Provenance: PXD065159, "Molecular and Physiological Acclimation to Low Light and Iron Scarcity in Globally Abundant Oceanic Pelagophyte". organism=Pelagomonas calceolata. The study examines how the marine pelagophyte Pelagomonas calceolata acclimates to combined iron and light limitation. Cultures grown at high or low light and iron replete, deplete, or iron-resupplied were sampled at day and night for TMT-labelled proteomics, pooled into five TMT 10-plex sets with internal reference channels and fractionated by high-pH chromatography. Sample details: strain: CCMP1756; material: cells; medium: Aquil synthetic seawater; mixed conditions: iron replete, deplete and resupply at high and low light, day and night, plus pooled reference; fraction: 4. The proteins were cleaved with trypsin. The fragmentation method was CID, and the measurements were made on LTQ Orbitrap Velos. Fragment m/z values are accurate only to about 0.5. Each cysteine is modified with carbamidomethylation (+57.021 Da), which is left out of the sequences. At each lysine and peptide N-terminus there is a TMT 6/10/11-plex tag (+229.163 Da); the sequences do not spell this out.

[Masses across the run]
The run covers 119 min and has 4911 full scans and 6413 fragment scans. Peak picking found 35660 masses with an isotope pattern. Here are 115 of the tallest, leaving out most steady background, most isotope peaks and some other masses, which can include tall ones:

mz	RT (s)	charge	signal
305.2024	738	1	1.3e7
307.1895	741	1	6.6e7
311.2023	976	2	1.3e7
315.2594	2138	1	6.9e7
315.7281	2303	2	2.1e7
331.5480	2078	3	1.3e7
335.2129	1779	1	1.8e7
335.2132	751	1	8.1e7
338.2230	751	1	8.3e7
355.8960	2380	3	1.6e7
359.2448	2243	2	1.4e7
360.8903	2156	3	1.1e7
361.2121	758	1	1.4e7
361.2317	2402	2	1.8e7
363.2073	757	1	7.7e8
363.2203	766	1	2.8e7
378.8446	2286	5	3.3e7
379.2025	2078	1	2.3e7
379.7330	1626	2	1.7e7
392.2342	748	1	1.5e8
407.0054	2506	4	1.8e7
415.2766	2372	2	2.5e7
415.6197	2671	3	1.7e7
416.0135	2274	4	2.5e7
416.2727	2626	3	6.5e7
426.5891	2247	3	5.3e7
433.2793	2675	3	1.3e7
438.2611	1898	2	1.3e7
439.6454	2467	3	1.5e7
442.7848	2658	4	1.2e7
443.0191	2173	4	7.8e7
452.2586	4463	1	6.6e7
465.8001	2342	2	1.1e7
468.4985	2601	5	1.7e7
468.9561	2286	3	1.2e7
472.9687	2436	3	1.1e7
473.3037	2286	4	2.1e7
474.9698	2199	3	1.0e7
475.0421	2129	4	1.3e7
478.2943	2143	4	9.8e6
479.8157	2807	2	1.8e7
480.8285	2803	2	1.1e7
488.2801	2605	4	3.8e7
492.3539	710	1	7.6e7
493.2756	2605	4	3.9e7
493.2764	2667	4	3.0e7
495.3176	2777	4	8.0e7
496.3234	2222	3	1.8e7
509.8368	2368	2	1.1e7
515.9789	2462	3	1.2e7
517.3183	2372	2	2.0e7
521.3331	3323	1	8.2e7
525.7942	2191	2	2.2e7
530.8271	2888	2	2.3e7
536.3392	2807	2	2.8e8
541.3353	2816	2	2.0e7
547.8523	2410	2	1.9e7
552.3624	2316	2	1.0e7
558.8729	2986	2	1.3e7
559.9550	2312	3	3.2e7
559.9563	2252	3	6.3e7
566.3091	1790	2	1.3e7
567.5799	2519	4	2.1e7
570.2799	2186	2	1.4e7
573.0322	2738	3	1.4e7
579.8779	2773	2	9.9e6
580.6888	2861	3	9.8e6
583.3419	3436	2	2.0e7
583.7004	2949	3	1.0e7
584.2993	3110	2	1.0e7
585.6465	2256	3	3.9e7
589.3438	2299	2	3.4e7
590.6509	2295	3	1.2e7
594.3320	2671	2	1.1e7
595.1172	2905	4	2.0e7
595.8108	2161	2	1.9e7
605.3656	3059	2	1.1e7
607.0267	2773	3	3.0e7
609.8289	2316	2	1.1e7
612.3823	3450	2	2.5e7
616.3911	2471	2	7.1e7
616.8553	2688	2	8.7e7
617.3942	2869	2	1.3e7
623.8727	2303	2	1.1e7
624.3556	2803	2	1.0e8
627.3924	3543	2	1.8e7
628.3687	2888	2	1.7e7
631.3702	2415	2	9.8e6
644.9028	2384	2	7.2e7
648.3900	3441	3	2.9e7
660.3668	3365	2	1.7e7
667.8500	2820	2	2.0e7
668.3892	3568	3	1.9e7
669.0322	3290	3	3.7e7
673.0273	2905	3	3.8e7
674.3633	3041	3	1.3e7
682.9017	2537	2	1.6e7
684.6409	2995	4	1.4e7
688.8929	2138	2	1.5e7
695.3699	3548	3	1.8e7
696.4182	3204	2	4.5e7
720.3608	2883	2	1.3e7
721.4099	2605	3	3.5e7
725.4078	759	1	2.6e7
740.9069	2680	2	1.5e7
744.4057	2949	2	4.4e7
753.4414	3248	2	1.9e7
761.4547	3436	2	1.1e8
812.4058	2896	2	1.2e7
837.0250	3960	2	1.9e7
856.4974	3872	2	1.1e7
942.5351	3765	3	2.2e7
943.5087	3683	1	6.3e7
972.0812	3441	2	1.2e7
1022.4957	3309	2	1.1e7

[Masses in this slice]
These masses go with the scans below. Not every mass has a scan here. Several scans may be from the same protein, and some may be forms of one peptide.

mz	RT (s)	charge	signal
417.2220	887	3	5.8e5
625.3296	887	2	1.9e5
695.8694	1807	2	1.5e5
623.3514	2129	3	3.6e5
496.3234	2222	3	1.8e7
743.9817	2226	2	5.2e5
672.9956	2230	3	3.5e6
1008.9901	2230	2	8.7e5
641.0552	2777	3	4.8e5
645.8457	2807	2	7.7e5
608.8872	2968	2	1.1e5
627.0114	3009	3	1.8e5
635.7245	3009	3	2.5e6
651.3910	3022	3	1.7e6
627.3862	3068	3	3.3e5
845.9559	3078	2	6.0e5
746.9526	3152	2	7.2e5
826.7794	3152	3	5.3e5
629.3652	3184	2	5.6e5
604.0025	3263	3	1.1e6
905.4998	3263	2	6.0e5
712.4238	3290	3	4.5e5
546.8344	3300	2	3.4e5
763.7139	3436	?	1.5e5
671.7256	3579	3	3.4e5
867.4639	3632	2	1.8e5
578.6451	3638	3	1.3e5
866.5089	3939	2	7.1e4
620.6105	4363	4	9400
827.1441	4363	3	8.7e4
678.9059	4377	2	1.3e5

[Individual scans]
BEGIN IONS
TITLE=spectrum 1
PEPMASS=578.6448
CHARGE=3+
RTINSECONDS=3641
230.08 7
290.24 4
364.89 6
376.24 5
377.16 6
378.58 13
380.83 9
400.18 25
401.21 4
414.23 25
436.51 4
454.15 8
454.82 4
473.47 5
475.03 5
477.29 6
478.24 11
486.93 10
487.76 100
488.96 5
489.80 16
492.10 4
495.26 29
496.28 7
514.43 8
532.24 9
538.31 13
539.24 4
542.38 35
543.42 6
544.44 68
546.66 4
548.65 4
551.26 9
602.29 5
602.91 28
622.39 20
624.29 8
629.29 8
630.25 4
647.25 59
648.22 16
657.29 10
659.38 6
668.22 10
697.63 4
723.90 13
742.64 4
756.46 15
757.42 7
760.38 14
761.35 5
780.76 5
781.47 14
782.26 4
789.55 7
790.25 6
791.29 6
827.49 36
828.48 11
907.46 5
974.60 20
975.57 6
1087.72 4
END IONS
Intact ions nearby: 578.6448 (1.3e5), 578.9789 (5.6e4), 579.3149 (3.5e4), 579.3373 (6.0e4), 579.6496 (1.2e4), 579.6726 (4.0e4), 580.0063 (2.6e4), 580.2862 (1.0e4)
Proposed peptide: VVGDGVAFLCSPAGR (prob. 99%)
Annotation:
y7 2+: 380.83
y4: 400.18
y4 iso1: 401.21
b7 2+: 414.23
y8 2+: 454.15
b8 2+: 487.76
y9 2+: 489.80
b9 2+: 544.44
b10 2+: 624.29
y6-H2O: 629.29
y6: 647.25
y6 iso1: 648.22
b5: 657.29
b11 2+: 668.22
b6: 756.46
b6 iso1: 757.42
y7: 760.38
y7 iso1: 761.35
b7: 827.49
b7 iso1: 828.48
y8: 907.46
b8: 974.60
b8 iso1: 975.57
b9: 1087.72

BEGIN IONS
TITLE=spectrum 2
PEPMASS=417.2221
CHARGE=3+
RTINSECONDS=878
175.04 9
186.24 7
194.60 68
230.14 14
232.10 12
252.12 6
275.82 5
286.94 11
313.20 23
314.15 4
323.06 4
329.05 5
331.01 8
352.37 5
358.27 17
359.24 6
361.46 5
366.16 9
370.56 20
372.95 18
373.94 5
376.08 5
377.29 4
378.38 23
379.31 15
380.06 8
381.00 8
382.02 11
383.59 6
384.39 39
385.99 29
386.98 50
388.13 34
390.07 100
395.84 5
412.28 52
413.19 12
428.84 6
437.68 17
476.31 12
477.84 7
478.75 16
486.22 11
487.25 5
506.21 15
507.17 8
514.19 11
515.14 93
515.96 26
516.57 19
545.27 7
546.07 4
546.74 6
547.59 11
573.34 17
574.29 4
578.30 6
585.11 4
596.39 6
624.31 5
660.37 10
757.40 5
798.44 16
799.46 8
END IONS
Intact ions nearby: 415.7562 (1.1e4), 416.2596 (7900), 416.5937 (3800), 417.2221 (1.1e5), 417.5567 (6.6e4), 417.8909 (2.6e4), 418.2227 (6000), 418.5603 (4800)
Proposed peptide: M(+15.99)VPSSDRGR (prob. 99%)
Annotation:
y1: 175.04
y3 2+: 194.60
y2: 232.10
y4 2+: 252.12
b4 2+: 331.01
y8 2+: 437.68
b2: 476.31
a3: 545.27
b3: 573.34
b3 iso1: 574.29
b4: 660.37

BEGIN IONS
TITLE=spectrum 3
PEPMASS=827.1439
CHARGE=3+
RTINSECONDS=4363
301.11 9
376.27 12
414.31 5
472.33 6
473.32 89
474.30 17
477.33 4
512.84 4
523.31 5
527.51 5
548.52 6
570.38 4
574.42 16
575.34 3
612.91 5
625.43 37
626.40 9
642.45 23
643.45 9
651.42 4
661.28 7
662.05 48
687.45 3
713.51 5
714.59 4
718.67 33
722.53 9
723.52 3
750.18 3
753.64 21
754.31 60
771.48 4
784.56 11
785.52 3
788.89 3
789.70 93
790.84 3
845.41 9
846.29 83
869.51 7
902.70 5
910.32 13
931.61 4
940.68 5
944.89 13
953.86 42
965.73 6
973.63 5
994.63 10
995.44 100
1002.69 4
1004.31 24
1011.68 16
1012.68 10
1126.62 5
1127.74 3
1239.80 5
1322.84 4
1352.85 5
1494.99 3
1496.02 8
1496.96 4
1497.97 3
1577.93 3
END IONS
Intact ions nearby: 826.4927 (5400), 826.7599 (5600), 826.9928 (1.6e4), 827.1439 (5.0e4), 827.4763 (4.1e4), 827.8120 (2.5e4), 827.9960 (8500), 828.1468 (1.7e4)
Proposed peptide: APATPDLEAQVLAALQSTPK (prob. 99%)
Annotation:
b1: 301.11
y1: 376.27
y2: 473.32
y2 iso1: 474.30
b4: 570.38
y3: 574.42
y3 iso1: 575.34
y4: 661.28
b11 2+: 662.05
b12 2+: 718.67
b13 2+: 754.31
y5-H2O: 771.48
b14 2+: 789.70
b15 2+: 846.29
y6: 902.70
b16 2+: 910.32
b17 2+: 953.86
y7: 973.63
b18 2+: 1004.31
b11: 1322.84
b14: 1577.93

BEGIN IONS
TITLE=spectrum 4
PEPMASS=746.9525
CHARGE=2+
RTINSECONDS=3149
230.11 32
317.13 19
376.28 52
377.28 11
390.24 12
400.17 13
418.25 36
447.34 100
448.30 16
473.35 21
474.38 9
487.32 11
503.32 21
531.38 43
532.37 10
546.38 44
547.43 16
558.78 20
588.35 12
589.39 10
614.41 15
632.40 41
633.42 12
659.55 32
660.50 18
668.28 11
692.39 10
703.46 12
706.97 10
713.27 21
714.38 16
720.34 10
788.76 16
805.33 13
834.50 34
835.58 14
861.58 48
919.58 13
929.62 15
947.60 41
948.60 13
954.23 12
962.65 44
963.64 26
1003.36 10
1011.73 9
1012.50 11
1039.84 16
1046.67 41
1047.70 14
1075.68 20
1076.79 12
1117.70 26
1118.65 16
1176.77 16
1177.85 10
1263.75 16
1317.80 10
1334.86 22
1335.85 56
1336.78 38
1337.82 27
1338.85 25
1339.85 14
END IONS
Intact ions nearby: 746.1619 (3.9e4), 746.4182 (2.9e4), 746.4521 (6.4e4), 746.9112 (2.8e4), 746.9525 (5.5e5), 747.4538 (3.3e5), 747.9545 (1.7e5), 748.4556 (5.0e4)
Proposed peptide: STLTDSLVAK (prob. 99%)
Annotation:
b1: 317.13
y1: 376.28
y1 iso1: 377.28
a2: 390.24
b2: 418.25
y2: 447.34
y2 iso1: 448.30
a3: 503.32
b3: 531.38
b3 iso1: 532.37
y3: 546.38
y3 iso1: 547.43
b4-H2O: 614.41
b4: 632.40
b4 iso1: 633.42
y4: 659.55
y4 iso1: 660.50
b6: 834.50
b6 iso1: 835.58
y6: 861.58
a7: 919.58
b7-H2O: 929.62
b7: 947.60
b7 iso1: 948.60
y7: 962.65
y7 iso1: 963.64
b8: 1046.67
b8 iso1: 1047.70
y8: 1075.68
y8 iso1: 1076.79
b9: 1117.70
b9 iso1: 1118.65
y9: 1176.77
y9 iso1: 1177.85

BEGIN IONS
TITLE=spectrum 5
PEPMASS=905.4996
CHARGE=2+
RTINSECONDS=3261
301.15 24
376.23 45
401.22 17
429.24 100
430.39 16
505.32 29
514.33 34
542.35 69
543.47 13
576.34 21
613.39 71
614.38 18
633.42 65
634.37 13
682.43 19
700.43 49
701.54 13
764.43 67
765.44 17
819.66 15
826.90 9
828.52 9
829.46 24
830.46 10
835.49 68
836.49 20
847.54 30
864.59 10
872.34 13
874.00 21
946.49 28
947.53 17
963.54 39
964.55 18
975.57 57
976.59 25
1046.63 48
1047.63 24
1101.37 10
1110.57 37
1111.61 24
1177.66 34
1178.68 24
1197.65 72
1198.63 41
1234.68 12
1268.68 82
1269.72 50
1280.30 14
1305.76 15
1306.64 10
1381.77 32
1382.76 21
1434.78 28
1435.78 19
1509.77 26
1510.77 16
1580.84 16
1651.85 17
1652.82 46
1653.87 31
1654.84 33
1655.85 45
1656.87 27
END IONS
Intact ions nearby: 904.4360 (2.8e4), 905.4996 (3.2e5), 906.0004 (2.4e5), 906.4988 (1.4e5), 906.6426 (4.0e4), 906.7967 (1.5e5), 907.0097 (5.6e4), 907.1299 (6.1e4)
Proposed peptide: AQIASFQAMGAEK (prob. 99%)
Annotation:
b1: 301.15
y1: 376.23
a2: 401.22
b2: 429.24
b2 iso1: 430.39
y2: 505.32
a3: 514.33
b3: 542.35
b3 iso1: 543.47
y3: 576.34
b4: 613.39
b4 iso1: 614.38
y4: 633.42
y4 iso1: 634.37
b5-H2O: 682.43
b5: 700.43
b5 iso1: 701.54
y5: 764.43
y5 iso1: 765.44
b6-H2O: 829.46
y6: 835.49
y6 iso1: 836.49
b6: 847.54
y7-NH3: 946.49
y7-NH3 iso1: 947.53
y7: 963.54
y7 iso1: 964.55
b7: 975.57
b7 iso1: 976.59
b8: 1046.63
b8 iso1: 1047.63
y8: 1110.57
y8 iso1: 1111.61
b9: 1177.66
b9 iso1: 1178.68
y9: 1197.65
y9 iso1: 1198.63
b10: 1234.68
y10: 1268.68
y10 iso1: 1269.72
b11: 1305.76
b11 iso1: 1306.64
y11: 1381.77
y11 iso1: 1382.76
b12: 1434.78
b12 iso1: 1435.78
y12: 1509.77
y12 iso1: 1510.77

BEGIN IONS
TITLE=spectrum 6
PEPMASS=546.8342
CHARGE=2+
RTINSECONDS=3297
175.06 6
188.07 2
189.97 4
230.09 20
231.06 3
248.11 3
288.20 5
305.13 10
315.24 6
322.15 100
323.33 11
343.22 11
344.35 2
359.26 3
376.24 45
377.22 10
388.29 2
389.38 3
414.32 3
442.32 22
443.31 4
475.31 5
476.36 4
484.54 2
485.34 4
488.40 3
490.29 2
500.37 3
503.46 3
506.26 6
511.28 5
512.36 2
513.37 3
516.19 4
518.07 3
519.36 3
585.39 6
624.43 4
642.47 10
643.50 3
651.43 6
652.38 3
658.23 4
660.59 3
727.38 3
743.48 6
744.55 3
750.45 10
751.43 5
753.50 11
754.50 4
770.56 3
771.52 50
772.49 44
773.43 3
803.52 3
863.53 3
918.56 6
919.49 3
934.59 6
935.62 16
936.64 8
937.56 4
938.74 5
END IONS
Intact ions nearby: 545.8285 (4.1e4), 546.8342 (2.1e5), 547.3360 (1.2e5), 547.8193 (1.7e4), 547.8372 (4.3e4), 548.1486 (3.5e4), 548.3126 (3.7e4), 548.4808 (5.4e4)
Proposed peptide: LVSELFR (prob. 85%)
Annotation:
y1: 175.06
y2-NH3: 305.13
a1: 315.24
y2: 322.15
b1: 343.22
a2: 414.32
b2: 442.32
b2 iso1: 443.31
b3-H2O: 511.28
y5: 651.43
y5 iso1: 652.38
a5: 743.48
y6: 750.45
y6 iso1: 751.43
b5-H2O: 753.50
b5-H2O iso1: 754.50
b5: 771.52
b6: 918.56
b6 iso1: 919.49

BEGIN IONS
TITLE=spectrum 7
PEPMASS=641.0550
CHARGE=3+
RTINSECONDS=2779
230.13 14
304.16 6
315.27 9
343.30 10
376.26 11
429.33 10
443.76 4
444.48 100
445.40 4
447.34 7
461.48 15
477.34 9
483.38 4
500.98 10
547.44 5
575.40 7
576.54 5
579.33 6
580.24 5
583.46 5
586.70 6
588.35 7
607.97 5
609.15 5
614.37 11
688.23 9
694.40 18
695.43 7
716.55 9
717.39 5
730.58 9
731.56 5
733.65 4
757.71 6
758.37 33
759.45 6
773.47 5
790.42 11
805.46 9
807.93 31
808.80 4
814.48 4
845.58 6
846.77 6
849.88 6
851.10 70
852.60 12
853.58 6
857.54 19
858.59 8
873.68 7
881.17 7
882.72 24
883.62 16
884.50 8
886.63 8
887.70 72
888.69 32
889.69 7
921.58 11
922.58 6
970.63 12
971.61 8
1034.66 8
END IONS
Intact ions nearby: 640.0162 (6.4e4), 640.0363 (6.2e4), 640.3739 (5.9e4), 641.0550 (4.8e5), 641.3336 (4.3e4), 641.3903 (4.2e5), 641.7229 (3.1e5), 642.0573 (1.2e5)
Proposed peptide: IM(+15.99)GPNYIPGKK (prob. 99%)
Annotation:
a1: 315.27
b1: 343.30
y1: 376.26
y4 2+: 444.48
b6 2+: 461.48
y5 2+: 500.98
b3: 547.44
y8 2+: 688.23
y9 2+ or y2-NH3: 716.55
y2: 733.65
b5: 758.37
b5 iso1: 759.45
y3 or y10 2+: 790.42
y4: 887.70
y4 iso1: 888.69
b6: 921.58
b6 iso1: 922.58
b7: 1034.66

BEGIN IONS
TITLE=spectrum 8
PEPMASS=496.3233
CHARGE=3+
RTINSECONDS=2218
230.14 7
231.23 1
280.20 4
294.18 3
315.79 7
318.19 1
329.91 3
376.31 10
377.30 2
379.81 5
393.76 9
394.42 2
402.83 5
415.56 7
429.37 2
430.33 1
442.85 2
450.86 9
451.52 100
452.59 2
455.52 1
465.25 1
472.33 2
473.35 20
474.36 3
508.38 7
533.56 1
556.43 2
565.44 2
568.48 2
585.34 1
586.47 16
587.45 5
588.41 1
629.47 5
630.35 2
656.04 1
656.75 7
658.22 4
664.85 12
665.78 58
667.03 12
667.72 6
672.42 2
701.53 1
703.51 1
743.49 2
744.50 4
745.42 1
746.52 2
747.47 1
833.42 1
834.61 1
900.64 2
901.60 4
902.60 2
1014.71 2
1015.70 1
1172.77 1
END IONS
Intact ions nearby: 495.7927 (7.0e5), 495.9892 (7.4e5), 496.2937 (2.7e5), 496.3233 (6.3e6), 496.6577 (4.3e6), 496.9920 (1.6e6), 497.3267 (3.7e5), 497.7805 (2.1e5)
Proposed peptide: KAQDLPK (prob. 99%)
Annotation:
b2 2+: 329.91
y1: 376.31
y1 iso1: 377.30
b3 2+: 393.76
y5 2+: 415.56
y6 2+: 450.86
b4 2+: 451.52
y2: 473.35
y2 iso1: 474.36
y3-H2O: 568.48
y3: 586.47
b4: 901.60
b4 iso1: 902.60

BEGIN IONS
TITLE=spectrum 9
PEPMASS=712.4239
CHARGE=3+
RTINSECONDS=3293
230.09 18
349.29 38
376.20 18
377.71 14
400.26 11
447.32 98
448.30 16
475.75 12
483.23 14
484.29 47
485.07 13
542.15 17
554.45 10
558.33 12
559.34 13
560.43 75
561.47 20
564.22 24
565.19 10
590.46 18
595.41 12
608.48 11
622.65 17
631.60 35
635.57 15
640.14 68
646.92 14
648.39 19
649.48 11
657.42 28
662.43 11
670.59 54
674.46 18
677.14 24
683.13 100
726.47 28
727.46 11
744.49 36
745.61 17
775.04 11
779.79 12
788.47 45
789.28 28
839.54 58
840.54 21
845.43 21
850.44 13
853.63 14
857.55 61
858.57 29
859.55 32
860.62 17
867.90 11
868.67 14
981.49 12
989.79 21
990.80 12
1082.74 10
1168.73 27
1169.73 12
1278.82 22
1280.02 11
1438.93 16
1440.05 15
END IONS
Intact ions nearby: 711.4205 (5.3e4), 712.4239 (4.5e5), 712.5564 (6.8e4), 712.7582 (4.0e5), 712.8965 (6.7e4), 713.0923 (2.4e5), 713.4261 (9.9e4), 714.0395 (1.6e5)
Proposed peptide: AVTGVSLPVDNGVHLKA (prob. 99%)
Annotation:
y4 2+: 349.29
b2: 400.26
y2: 447.32
y2 iso1: 448.30
y7 2+: 484.29
y8 2+: 542.15
b4: 558.33
y3: 560.43
y3 iso1: 561.47
y10 2+: 640.14
b5: 657.42
b12 2+: 670.59
b16 3+: 683.13
b6-H2O: 726.47
b6-H2O iso1: 727.46
b6: 744.49
b6 iso1: 745.61
b14 2+: 788.47
b7-H2O: 839.54
b7-H2O iso1: 840.54
y6: 853.63
b7: 857.55
b7 iso1: 858.57
y15-H2O 2+: 859.55
y15 2+: 868.67
y8: 1082.74
b10: 1168.73
b10 iso1: 1169.73
y10: 1278.82
y10 iso1: 1280.02
b13: 1438.93
b13 iso1: 1440.05

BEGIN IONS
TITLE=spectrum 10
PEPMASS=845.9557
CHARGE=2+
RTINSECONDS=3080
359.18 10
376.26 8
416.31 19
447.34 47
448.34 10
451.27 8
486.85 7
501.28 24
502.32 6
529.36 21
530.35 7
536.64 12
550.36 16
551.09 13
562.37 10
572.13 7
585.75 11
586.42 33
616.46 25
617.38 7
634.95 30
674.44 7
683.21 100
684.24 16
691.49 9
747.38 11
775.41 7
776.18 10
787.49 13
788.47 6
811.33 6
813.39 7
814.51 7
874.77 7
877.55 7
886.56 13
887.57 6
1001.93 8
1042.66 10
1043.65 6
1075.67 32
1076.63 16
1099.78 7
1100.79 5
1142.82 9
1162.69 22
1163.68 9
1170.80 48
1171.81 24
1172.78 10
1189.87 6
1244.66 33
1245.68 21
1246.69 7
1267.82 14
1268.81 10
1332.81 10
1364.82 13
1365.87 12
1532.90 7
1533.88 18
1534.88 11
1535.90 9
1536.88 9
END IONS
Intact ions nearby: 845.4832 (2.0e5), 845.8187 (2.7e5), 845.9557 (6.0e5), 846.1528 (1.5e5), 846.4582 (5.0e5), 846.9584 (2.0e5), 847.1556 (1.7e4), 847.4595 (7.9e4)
Proposed peptide: EGISPTWEDAK (prob. 99%)
Annotation:
b1: 359.18
y1: 376.26
b2: 416.31
y2: 447.34
y2 iso1: 448.34
a3: 501.28
b3: 529.36
b3 iso1: 530.35
y3: 562.37
b4: 616.46
b4 iso1: 617.38
y4-NH3: 674.44
y4: 691.49
b6: 814.51
y5: 877.55
y7: 1075.67
y7 iso1: 1076.63
y8: 1162.69
y8 iso1: 1163.68
b9: 1244.66
b9 iso1: 1245.68
y10: 1332.81

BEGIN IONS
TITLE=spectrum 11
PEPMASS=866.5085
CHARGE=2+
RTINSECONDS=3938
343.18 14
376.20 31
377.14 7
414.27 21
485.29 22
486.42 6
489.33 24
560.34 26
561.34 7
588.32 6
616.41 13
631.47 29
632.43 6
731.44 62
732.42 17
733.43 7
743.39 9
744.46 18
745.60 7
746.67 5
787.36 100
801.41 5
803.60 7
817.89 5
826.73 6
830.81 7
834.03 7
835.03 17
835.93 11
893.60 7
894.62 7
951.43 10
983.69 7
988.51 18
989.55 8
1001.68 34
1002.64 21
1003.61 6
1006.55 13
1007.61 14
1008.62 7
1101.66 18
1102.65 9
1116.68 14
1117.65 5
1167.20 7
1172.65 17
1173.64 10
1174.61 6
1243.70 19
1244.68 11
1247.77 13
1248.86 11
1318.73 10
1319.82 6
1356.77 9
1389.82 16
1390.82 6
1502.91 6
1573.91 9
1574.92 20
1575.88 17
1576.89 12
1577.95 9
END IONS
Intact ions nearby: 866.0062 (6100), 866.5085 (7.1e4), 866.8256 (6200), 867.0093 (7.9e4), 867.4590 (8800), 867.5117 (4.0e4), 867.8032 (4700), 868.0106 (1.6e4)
Proposed peptide: LAAMDEQLAALK (prob. 99%)
Annotation:
b1: 343.18
y1: 376.20
y1 iso1: 377.14
b2: 414.27
b3: 485.29
b3 iso1: 486.42
y2: 489.33
y3: 560.34
y3 iso1: 561.34
a4: 588.32
b4: 616.41
y4: 631.47
y4 iso1: 632.43
b5: 731.44
b5 iso1: 732.42
y5: 744.46
y5 iso1: 745.60
y7-H2O: 983.69
b7: 988.51
b7 iso1: 989.55
y7: 1001.68
y7 iso1: 1002.64
b8: 1101.66
b8 iso1: 1102.65
y8: 1116.68
y8 iso1: 1117.65
b9: 1172.65
b9 iso1: 1173.64
b10: 1243.70
b10 iso1: 1244.68
y9: 1247.77
y9 iso1: 1248.86
y10: 1318.73
y10 iso1: 1319.82
b11: 1356.77
y11: 1389.82
y11 iso1: 1390.82

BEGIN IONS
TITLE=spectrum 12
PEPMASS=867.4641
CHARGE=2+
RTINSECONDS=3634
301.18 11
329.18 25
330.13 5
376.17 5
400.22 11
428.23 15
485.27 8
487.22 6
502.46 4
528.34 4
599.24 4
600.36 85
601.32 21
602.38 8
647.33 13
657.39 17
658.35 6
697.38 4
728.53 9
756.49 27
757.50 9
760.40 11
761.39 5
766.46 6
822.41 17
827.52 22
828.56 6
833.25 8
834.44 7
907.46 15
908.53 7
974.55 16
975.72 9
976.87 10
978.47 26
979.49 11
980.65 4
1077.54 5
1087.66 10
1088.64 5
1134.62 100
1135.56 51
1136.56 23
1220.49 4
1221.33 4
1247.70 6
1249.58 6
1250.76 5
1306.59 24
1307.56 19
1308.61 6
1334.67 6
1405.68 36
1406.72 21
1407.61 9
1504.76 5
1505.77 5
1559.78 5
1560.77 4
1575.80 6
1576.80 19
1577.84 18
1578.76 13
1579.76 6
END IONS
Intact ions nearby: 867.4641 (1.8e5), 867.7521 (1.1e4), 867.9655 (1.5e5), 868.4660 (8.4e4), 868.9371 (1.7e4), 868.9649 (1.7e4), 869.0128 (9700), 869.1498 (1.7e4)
The same neutral mass as scan 1, at another charge and at about the same time. The peaks in common include scan 1's b6, b7, b8, b9, y4, y6, y7 and y8.
Proposed peptide: VVGDGVAFLCSPAGR (prob. 99%)
Annotation:
a1: 301.18
b1: 329.18
y4: 400.22
b2: 428.23
b3: 485.27
y5: 487.22
b4: 600.36
b4 iso1: 601.32
y6: 647.33
b5: 657.39
b5 iso1: 658.35
a6: 728.53
b6: 756.49
b6 iso1: 757.50
y7: 760.40
y7 iso1: 761.39
b7: 827.52
b7 iso1: 828.56
y8: 907.46
y8 iso1: 908.53
b8: 974.55
b8 iso1: 975.72
y9: 978.47
y9 iso1: 979.49
y10: 1077.54
b9: 1087.66
b9 iso1: 1088.64
y11: 1134.62
y11 iso1: 1135.56
b10: 1247.70
y12: 1249.58
y12 iso1: 1250.76
y13: 1306.59
y13 iso1: 1307.56
b11: 1334.67
y14: 1405.68
y14 iso1: 1406.72
b14: 1559.78
b14 iso1: 1560.77

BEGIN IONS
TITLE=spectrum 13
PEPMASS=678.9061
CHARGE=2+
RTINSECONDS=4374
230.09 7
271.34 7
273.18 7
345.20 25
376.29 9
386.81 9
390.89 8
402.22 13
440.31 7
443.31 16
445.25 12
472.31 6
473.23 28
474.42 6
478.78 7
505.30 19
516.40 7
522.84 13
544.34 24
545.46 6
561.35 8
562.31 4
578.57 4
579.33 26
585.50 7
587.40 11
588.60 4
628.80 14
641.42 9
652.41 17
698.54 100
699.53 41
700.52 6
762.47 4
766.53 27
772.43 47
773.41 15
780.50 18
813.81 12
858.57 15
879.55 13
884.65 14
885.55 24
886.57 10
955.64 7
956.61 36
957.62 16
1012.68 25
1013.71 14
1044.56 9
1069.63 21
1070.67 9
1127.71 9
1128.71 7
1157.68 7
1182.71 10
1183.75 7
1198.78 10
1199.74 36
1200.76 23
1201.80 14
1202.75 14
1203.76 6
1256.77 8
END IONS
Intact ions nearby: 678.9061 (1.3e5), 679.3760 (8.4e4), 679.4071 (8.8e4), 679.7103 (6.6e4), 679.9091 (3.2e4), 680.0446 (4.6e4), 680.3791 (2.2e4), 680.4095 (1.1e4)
Proposed peptide: DGAADLLALLR (prob. 99%)
Annotation:
y2-NH3: 271.34
b1: 345.20
b2: 402.22
a3: 445.25
y4: 472.31
b3: 473.23
b3 iso1: 474.42
a4: 516.40
b4: 544.34
b4 iso1: 545.46
y5: 585.50
b5-H2O: 641.42
y6: 698.54
y6 iso1: 699.53
b6: 772.43
b6 iso1: 773.41
y8: 884.65
b7: 885.55
b7 iso1: 886.57
y9: 955.64
b8: 956.61
b8 iso1: 957.62
y10: 1012.68
y10 iso1: 1013.71
b9: 1069.63
b9 iso1: 1070.67
b10: 1182.71
b10 iso1: 1183.75

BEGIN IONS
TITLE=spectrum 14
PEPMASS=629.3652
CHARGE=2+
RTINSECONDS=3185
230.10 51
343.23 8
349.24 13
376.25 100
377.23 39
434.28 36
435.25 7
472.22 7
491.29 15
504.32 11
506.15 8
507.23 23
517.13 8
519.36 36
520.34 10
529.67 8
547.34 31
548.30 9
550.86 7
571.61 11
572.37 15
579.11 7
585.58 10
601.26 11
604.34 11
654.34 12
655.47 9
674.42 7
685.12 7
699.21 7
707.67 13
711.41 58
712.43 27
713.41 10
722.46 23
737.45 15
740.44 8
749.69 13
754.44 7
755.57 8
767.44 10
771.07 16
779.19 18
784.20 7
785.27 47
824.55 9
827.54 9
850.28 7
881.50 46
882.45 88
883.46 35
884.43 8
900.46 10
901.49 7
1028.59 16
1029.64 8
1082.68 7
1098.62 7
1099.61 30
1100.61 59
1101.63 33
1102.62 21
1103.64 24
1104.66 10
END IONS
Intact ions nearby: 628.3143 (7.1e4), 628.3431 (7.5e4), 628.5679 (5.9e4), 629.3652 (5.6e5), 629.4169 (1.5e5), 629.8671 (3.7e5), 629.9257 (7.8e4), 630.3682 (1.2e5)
Proposed peptide: FGIGYDK (prob. 99%)
Annotation:
a1: 349.24
y1: 376.25
b2: 434.28
b2 iso1: 435.25
y2: 491.29
a3: 519.36
b3: 547.34
b3 iso1: 548.30
b4: 604.34
y3: 654.34
y4: 711.41
y4 iso1: 712.43
b5: 767.44
y5: 824.55
y6: 881.50
b6: 882.45
b6 iso1: 883.46

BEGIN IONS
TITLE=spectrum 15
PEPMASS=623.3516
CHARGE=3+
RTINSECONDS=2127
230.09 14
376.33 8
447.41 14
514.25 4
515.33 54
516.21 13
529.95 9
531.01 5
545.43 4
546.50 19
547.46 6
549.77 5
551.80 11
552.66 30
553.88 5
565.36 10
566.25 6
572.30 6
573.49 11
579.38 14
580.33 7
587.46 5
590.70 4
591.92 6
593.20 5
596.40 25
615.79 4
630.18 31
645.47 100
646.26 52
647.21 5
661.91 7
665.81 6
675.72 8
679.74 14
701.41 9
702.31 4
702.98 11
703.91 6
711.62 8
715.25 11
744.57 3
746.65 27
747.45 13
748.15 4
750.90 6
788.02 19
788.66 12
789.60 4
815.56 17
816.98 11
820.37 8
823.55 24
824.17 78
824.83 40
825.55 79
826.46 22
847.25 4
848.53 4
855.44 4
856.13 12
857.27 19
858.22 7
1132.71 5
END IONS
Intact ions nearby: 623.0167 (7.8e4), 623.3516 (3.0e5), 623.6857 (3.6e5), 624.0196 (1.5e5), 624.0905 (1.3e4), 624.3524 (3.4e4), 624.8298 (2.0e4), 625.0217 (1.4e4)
Proposed peptide: M(+15.99)SDGEKAEVAK (prob. 99%)
Annotation:
y1: 376.33
y2: 447.41
y3: 546.50
y3 iso1: 547.46
y6 2+: 552.66
b3: 579.38
y8 2+: 645.47
b8 2+: 661.91
y4: 675.72
b9 2+: 711.62
y5 or y10 2+: 746.65

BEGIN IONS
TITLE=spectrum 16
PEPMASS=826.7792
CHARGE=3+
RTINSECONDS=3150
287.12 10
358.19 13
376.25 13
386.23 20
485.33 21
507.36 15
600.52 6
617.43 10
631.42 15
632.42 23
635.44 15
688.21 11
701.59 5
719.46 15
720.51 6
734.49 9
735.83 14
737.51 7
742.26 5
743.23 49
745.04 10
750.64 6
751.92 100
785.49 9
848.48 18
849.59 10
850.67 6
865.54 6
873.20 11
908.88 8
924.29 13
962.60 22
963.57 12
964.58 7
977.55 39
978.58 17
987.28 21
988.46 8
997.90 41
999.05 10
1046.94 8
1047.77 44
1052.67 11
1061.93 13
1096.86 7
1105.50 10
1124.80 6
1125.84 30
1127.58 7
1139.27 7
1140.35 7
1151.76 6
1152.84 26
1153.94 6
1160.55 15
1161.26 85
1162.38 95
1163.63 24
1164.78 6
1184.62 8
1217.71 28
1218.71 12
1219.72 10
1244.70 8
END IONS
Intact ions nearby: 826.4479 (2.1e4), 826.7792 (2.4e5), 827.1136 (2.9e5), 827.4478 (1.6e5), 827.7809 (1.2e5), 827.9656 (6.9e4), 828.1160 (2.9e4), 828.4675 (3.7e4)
Proposed peptide: GVVFSEEQRPGTPMVQMK (prob. 99%)
Annotation:
b1: 287.12
y1: 376.25
b2: 386.23
b3: 485.33
y2: 507.36
y9-H2O 2+: 600.52
y3-H2O: 617.43
b9 2+: 631.42
b4: 632.42
y3: 635.44
b5-H2O: 701.59
b5: 719.46
b5 iso1: 720.51
y4: 734.49
b6: 848.48
b6 iso1: 849.59
y5: 865.54
b14 2+: 873.20
y14 2+: 924.29
y6: 962.60
y6 iso1: 963.57
b7: 977.55
b7 iso1: 978.58
y15 2+: 997.90
y16 2+: 1046.94
y17 2+: 1096.86
b8: 1105.50
y9: 1217.71
y9 iso1: 1218.71
b9-NH3: 1244.70

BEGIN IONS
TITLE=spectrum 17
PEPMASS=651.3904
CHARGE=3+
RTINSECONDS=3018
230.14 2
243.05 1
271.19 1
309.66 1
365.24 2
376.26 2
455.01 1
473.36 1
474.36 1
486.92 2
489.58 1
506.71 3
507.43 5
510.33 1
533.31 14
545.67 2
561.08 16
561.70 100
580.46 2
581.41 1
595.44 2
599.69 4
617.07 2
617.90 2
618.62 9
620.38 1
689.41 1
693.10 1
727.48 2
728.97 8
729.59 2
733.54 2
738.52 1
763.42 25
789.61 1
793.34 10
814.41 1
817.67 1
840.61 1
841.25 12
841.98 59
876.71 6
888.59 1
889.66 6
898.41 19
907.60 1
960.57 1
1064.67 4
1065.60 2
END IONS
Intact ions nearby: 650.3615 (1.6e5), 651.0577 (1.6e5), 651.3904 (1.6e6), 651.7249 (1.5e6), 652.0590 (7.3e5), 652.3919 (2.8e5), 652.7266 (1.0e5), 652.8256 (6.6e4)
Proposed peptide: no confident match

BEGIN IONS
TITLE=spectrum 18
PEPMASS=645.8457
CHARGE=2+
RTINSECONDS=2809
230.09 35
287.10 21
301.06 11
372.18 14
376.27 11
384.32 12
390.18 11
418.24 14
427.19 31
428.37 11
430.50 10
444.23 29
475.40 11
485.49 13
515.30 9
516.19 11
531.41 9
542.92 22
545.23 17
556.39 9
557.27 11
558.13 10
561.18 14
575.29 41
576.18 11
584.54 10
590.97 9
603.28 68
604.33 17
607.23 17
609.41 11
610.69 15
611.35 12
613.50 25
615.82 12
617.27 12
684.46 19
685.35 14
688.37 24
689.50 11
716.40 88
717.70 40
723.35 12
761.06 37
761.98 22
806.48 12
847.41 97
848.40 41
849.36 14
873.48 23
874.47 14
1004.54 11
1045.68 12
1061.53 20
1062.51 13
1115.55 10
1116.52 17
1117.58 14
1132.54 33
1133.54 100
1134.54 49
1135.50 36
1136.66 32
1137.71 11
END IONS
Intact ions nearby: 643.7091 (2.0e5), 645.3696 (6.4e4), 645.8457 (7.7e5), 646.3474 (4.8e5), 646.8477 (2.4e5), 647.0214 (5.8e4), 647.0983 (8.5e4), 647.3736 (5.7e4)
Proposed peptide: GMGQIMPTAR (prob. 99%)
Annotation:
b1: 287.10
a2: 390.18
b2: 418.24
y4-NH3: 427.19
y4-NH3 iso1: 428.37
y4: 444.23
y5-H2O: 557.27
y5: 575.29
y5 iso1: 576.18
b4: 603.28
b4 iso1: 604.33
y6: 688.37
y6 iso1: 689.50
b5: 716.40
b6: 847.41
b6 iso1: 848.40
y8: 873.48
y8 iso1: 874.47
y9: 1004.54
b9: 1116.52
b9 iso1: 1117.58

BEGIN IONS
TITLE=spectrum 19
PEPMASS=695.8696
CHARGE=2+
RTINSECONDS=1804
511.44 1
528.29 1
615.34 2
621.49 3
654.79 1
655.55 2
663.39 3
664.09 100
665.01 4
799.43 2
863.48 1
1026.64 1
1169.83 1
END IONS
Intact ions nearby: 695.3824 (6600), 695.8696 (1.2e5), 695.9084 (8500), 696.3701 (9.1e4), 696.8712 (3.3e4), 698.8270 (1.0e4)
Proposed peptide: AM(+15.99)QSISPQQR (prob. 90%)
Annotation:
y4: 528.29
y5: 615.34
b4: 663.39
b6: 863.48

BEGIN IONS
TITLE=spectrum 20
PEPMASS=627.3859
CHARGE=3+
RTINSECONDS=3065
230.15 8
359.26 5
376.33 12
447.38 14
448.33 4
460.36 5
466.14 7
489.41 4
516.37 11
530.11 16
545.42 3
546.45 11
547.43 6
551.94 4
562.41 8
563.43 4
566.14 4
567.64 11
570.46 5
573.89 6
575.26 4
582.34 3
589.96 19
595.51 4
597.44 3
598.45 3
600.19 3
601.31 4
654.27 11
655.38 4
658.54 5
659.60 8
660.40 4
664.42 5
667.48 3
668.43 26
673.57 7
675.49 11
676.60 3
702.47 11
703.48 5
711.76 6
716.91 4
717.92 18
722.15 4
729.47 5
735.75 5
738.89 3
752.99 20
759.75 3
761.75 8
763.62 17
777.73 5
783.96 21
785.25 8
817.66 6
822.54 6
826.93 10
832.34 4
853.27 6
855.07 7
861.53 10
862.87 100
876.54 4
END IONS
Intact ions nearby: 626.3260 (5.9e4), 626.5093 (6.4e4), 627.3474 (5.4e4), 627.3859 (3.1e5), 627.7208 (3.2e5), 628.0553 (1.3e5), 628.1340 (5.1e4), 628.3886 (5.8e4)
Proposed peptide: ETLKQFEVAK (prob. 99%)
Annotation:
y1: 376.33
y2: 447.38
y2 iso1: 448.33
b2: 460.36
b5 2+: 530.11
a3: 545.42
y3: 546.45
y7 2+: 654.27
y4: 675.49
y4 iso1: 676.60
b8 2+: 717.92
y9 2+: 761.75
y5: 822.54

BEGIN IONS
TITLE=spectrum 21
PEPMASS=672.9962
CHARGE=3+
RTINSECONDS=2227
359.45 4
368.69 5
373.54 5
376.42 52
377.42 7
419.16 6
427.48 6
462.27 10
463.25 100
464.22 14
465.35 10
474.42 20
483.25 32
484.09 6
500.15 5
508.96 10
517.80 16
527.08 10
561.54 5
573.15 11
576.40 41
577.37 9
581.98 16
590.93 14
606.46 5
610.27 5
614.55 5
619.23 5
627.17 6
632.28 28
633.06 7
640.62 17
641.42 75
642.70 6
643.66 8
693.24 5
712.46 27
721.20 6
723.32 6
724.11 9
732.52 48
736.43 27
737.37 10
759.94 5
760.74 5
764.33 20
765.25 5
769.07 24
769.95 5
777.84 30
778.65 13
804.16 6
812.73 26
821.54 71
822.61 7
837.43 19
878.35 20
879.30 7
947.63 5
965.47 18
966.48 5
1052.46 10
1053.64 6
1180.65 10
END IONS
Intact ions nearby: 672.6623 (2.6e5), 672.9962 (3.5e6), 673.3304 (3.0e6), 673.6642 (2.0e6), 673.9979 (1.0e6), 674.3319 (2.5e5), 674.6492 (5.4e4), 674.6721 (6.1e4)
Proposed peptide: ESCSANSSQTCLSK (prob. 99%)
Annotation:
y4 2+: 368.69
y1: 376.42
y1 iso1: 377.42
y2: 463.25
y2 iso1: 464.22
b7-H2O 2+ or y6-H2O 2+: 474.42
b7 2+: 483.25
b8-H2O 2+ or y7-H2O 2+: 517.80
y7 2+ or b8 2+: 527.08
y3: 576.40
y3 iso1: 577.37
b9-H2O 2+: 581.98
b9 2+: 590.93
b10-H2O 2+: 632.28
b10 2+: 641.42
b4: 693.24
b11-H2O 2+: 712.46
b11 2+: 721.20
y4: 736.43
y4 iso1: 737.37
b5: 764.33
b5 iso1: 765.25
b12-H2O 2+: 769.07
b13 2+: 821.54
y5: 837.43
b6: 878.35
b6 iso1: 879.30
y6: 965.47
y6 iso1: 966.48
b8 or y7: 1052.46

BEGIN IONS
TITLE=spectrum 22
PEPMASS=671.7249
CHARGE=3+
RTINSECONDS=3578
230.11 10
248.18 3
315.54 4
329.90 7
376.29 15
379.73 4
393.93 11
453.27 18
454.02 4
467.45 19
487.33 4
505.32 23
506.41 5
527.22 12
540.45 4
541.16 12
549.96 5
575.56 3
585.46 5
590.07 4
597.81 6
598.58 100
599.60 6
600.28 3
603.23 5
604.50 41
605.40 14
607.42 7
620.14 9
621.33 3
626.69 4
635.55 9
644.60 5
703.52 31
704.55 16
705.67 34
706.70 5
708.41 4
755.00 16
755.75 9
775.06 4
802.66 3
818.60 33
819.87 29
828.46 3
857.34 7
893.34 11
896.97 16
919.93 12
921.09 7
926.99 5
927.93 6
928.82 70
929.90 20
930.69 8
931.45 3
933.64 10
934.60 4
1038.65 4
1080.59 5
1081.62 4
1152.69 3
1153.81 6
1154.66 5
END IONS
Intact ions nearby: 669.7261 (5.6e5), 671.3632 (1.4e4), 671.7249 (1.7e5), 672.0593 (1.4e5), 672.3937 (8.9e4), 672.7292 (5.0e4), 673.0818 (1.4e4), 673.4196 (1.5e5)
Proposed peptide: AKQFFDDVVEK (prob. 99%)
Annotation:
b2 2+: 329.90
y1: 376.29
b3 2+: 393.93
y6 2+ or b4 2+: 467.45
y2-H2O: 487.33
y2: 505.32
y2 iso1: 506.41
b5 2+ or y7 2+: 541.16
b6 2+: 598.58
y3: 604.50
y3 iso1: 605.40
y4: 703.52
y4 iso1: 704.55
b8 2+: 705.67
b9 2+: 755.00
y5: 818.60
b10 2+: 819.87
b4 or y6: 933.64
y7: 1080.59
y7 iso1: 1081.62

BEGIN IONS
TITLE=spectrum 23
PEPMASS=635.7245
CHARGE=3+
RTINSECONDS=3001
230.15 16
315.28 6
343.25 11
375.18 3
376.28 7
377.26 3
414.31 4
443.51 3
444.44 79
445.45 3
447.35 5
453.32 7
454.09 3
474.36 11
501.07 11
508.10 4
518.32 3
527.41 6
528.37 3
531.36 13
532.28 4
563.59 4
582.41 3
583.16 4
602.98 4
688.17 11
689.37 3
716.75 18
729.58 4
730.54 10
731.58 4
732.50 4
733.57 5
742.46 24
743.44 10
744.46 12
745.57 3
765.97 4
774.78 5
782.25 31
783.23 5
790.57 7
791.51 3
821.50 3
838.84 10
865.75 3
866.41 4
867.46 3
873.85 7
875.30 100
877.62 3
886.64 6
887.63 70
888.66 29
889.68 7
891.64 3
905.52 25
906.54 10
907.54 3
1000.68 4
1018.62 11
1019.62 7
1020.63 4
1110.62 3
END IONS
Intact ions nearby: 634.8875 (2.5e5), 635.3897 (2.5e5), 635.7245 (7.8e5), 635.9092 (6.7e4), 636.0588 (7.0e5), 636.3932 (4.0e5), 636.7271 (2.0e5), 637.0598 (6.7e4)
Compared with scan 7, this peptide measures about 15.99 Da lighter. The peaks in common include scan 7's b1, y1, y2, y4 and y8 2+. Shifted by that mass: that scan's b3 to 531.36, b5 to 742.46, b6 to 905.52, b7 to 1018.62.
Proposed peptide: IMGPNYIPGKK (prob. 99%)
Annotation:
a1: 315.28
b1: 343.25
y1: 376.28
b6-H2O 2+ or y4 2+: 444.44
b2: 474.36
y5 2+ or b7-H2O 2+: 501.07
b3: 531.36
b3 iso1: 532.28
y6 2+: 582.41
y8 2+: 688.17
y9 2+: 716.75
y2: 733.57
b5: 742.46
b5 iso1: 743.44
y10 2+: 782.25
y3: 790.57
y3 iso1: 791.51
y4: 887.63
y4 iso1: 888.66
b6: 905.52
b6 iso1: 906.54
y5: 1000.68
b7: 1018.62
b7 iso1: 1019.62

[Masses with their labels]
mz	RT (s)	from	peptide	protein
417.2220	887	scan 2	M(+15.99)VPSSDRGR	Tr-type G domain-containing protein (A0A8J2X5M9)
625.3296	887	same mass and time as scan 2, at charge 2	M(+15.99)VPSSDRGR	Tr-type G domain-containing protein (A0A8J2X5M9)
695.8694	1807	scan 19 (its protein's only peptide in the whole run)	AM(+15.99)QSISPQQR	UV excision repair protein RAD23 (A0A8J2SQ80) (rests on one peptide)
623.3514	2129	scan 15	M(+15.99)SDGEKAEVAK	Tr-type G domain-containing protein (A0A8J2X5M9)
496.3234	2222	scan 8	KAQDLPK	Tr-type G domain-containing protein (A0A8J2X5M9)
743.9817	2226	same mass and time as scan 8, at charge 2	KAQDLPK	Tr-type G domain-containing protein (A0A8J2X5M9)
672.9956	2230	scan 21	ESCSANSSQTCLSK	Tr-type G domain-containing protein (A0A8J2X5M9)
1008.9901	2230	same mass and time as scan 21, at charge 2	ESCSANSSQTCLSK	Tr-type G domain-containing protein (A0A8J2X5M9)
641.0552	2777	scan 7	IM(+15.99)GPNYIPGKK	Tr-type G domain-containing protein (A0A8J2X5M9)
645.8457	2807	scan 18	GMGQIMPTAR	Tr-type G domain-containing protein (A0A8J2X5M9)
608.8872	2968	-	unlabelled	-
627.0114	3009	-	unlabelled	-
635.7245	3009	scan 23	IMGPNYIPGKK	Tr-type G domain-containing protein (A0A8J2X5M9)
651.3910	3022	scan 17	unlabelled	-
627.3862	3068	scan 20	ETLKQFEVAK	phenylalanine--tRNA ligase (A0A7S4E4G2)
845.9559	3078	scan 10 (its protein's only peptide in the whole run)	EGISPTWEDAK	Uncharacterized protein (A0A8J2WM11) (rests on one peptide)
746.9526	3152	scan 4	STLTDSLVAK	Tr-type G domain-containing protein (A0A8J2X5M9)
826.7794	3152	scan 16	GVVFSEEQRPGTPMVQMK	Tr-type G domain-containing protein (A0A8J2X5M9)
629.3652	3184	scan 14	FGIGYDK	Tr-type G domain-containing protein (A0A8J2X5M9)
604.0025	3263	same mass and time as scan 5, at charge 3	AQIASFQAMGAEK	Thioredoxin domain-containing protein (A0A8J2WY28)
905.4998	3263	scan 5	AQIASFQAMGAEK	Thioredoxin domain-containing protein (A0A8J2WY28)
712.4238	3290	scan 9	AVTGVSLPVDNGVHLKA	BART domain-containing protein (A0A8J2SW85)
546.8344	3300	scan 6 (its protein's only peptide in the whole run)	LVSELFR	Uncharacterized protein (A0A8J2SBQ4) (rests on one peptide)
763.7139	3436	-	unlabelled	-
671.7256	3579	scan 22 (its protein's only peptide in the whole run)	AKQFFDDVVEK	Uncharacterized protein (A0A8J2SRD3) (rests on one peptide)
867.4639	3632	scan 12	VVGDGVAFLCSPAGR	BART domain-containing protein (A0A8J2SW85)
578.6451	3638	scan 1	VVGDGVAFLCSPAGR	BART domain-containing protein (A0A8J2SW85)
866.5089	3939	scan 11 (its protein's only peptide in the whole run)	LAAMDEQLAALK	Uncharacterized protein (A0A7S3ZVR4) (rests on one peptide)
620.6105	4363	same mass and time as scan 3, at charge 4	APATPDLEAQVLAALQSTPK	phenylalanine--tRNA ligase (A0A7S4E4G2)
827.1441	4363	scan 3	APATPDLEAQVLAALQSTPK	phenylalanine--tRNA ligase (A0A7S4E4G2)
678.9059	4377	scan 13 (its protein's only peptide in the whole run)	DGAADLLALLR	5'-nucleotidase (A0A8J2SZ85) (rests on one peptide)

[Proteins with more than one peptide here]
- Scans 1, 9 and 12: 2 peptides of BART domain-containing protein (PECAL_5P21840, A0A8J2SW85). These scans cover residues 437-468 of its 468 residues.
- Scans 2, 4, 7, 8, 14, 15, 16, 18, 21 and 23: 9 peptides of Tr-type G domain-containing protein (PECAL_5P09360, A0A8J2X5M9). These scans cover residues 33-42, 83-93, 263-269, 414-422, 442-452, 526-532, 594-607, 730-739 and 781-798 of its 871 residues.
- Scans 3 and 20: 2 peptides of phenylalanine--tRNA ligase (PCAL00307_LOCUS3936, A0A7S4E4G2). These scans cover residues 2-21 and 173-182 of its 502 residues.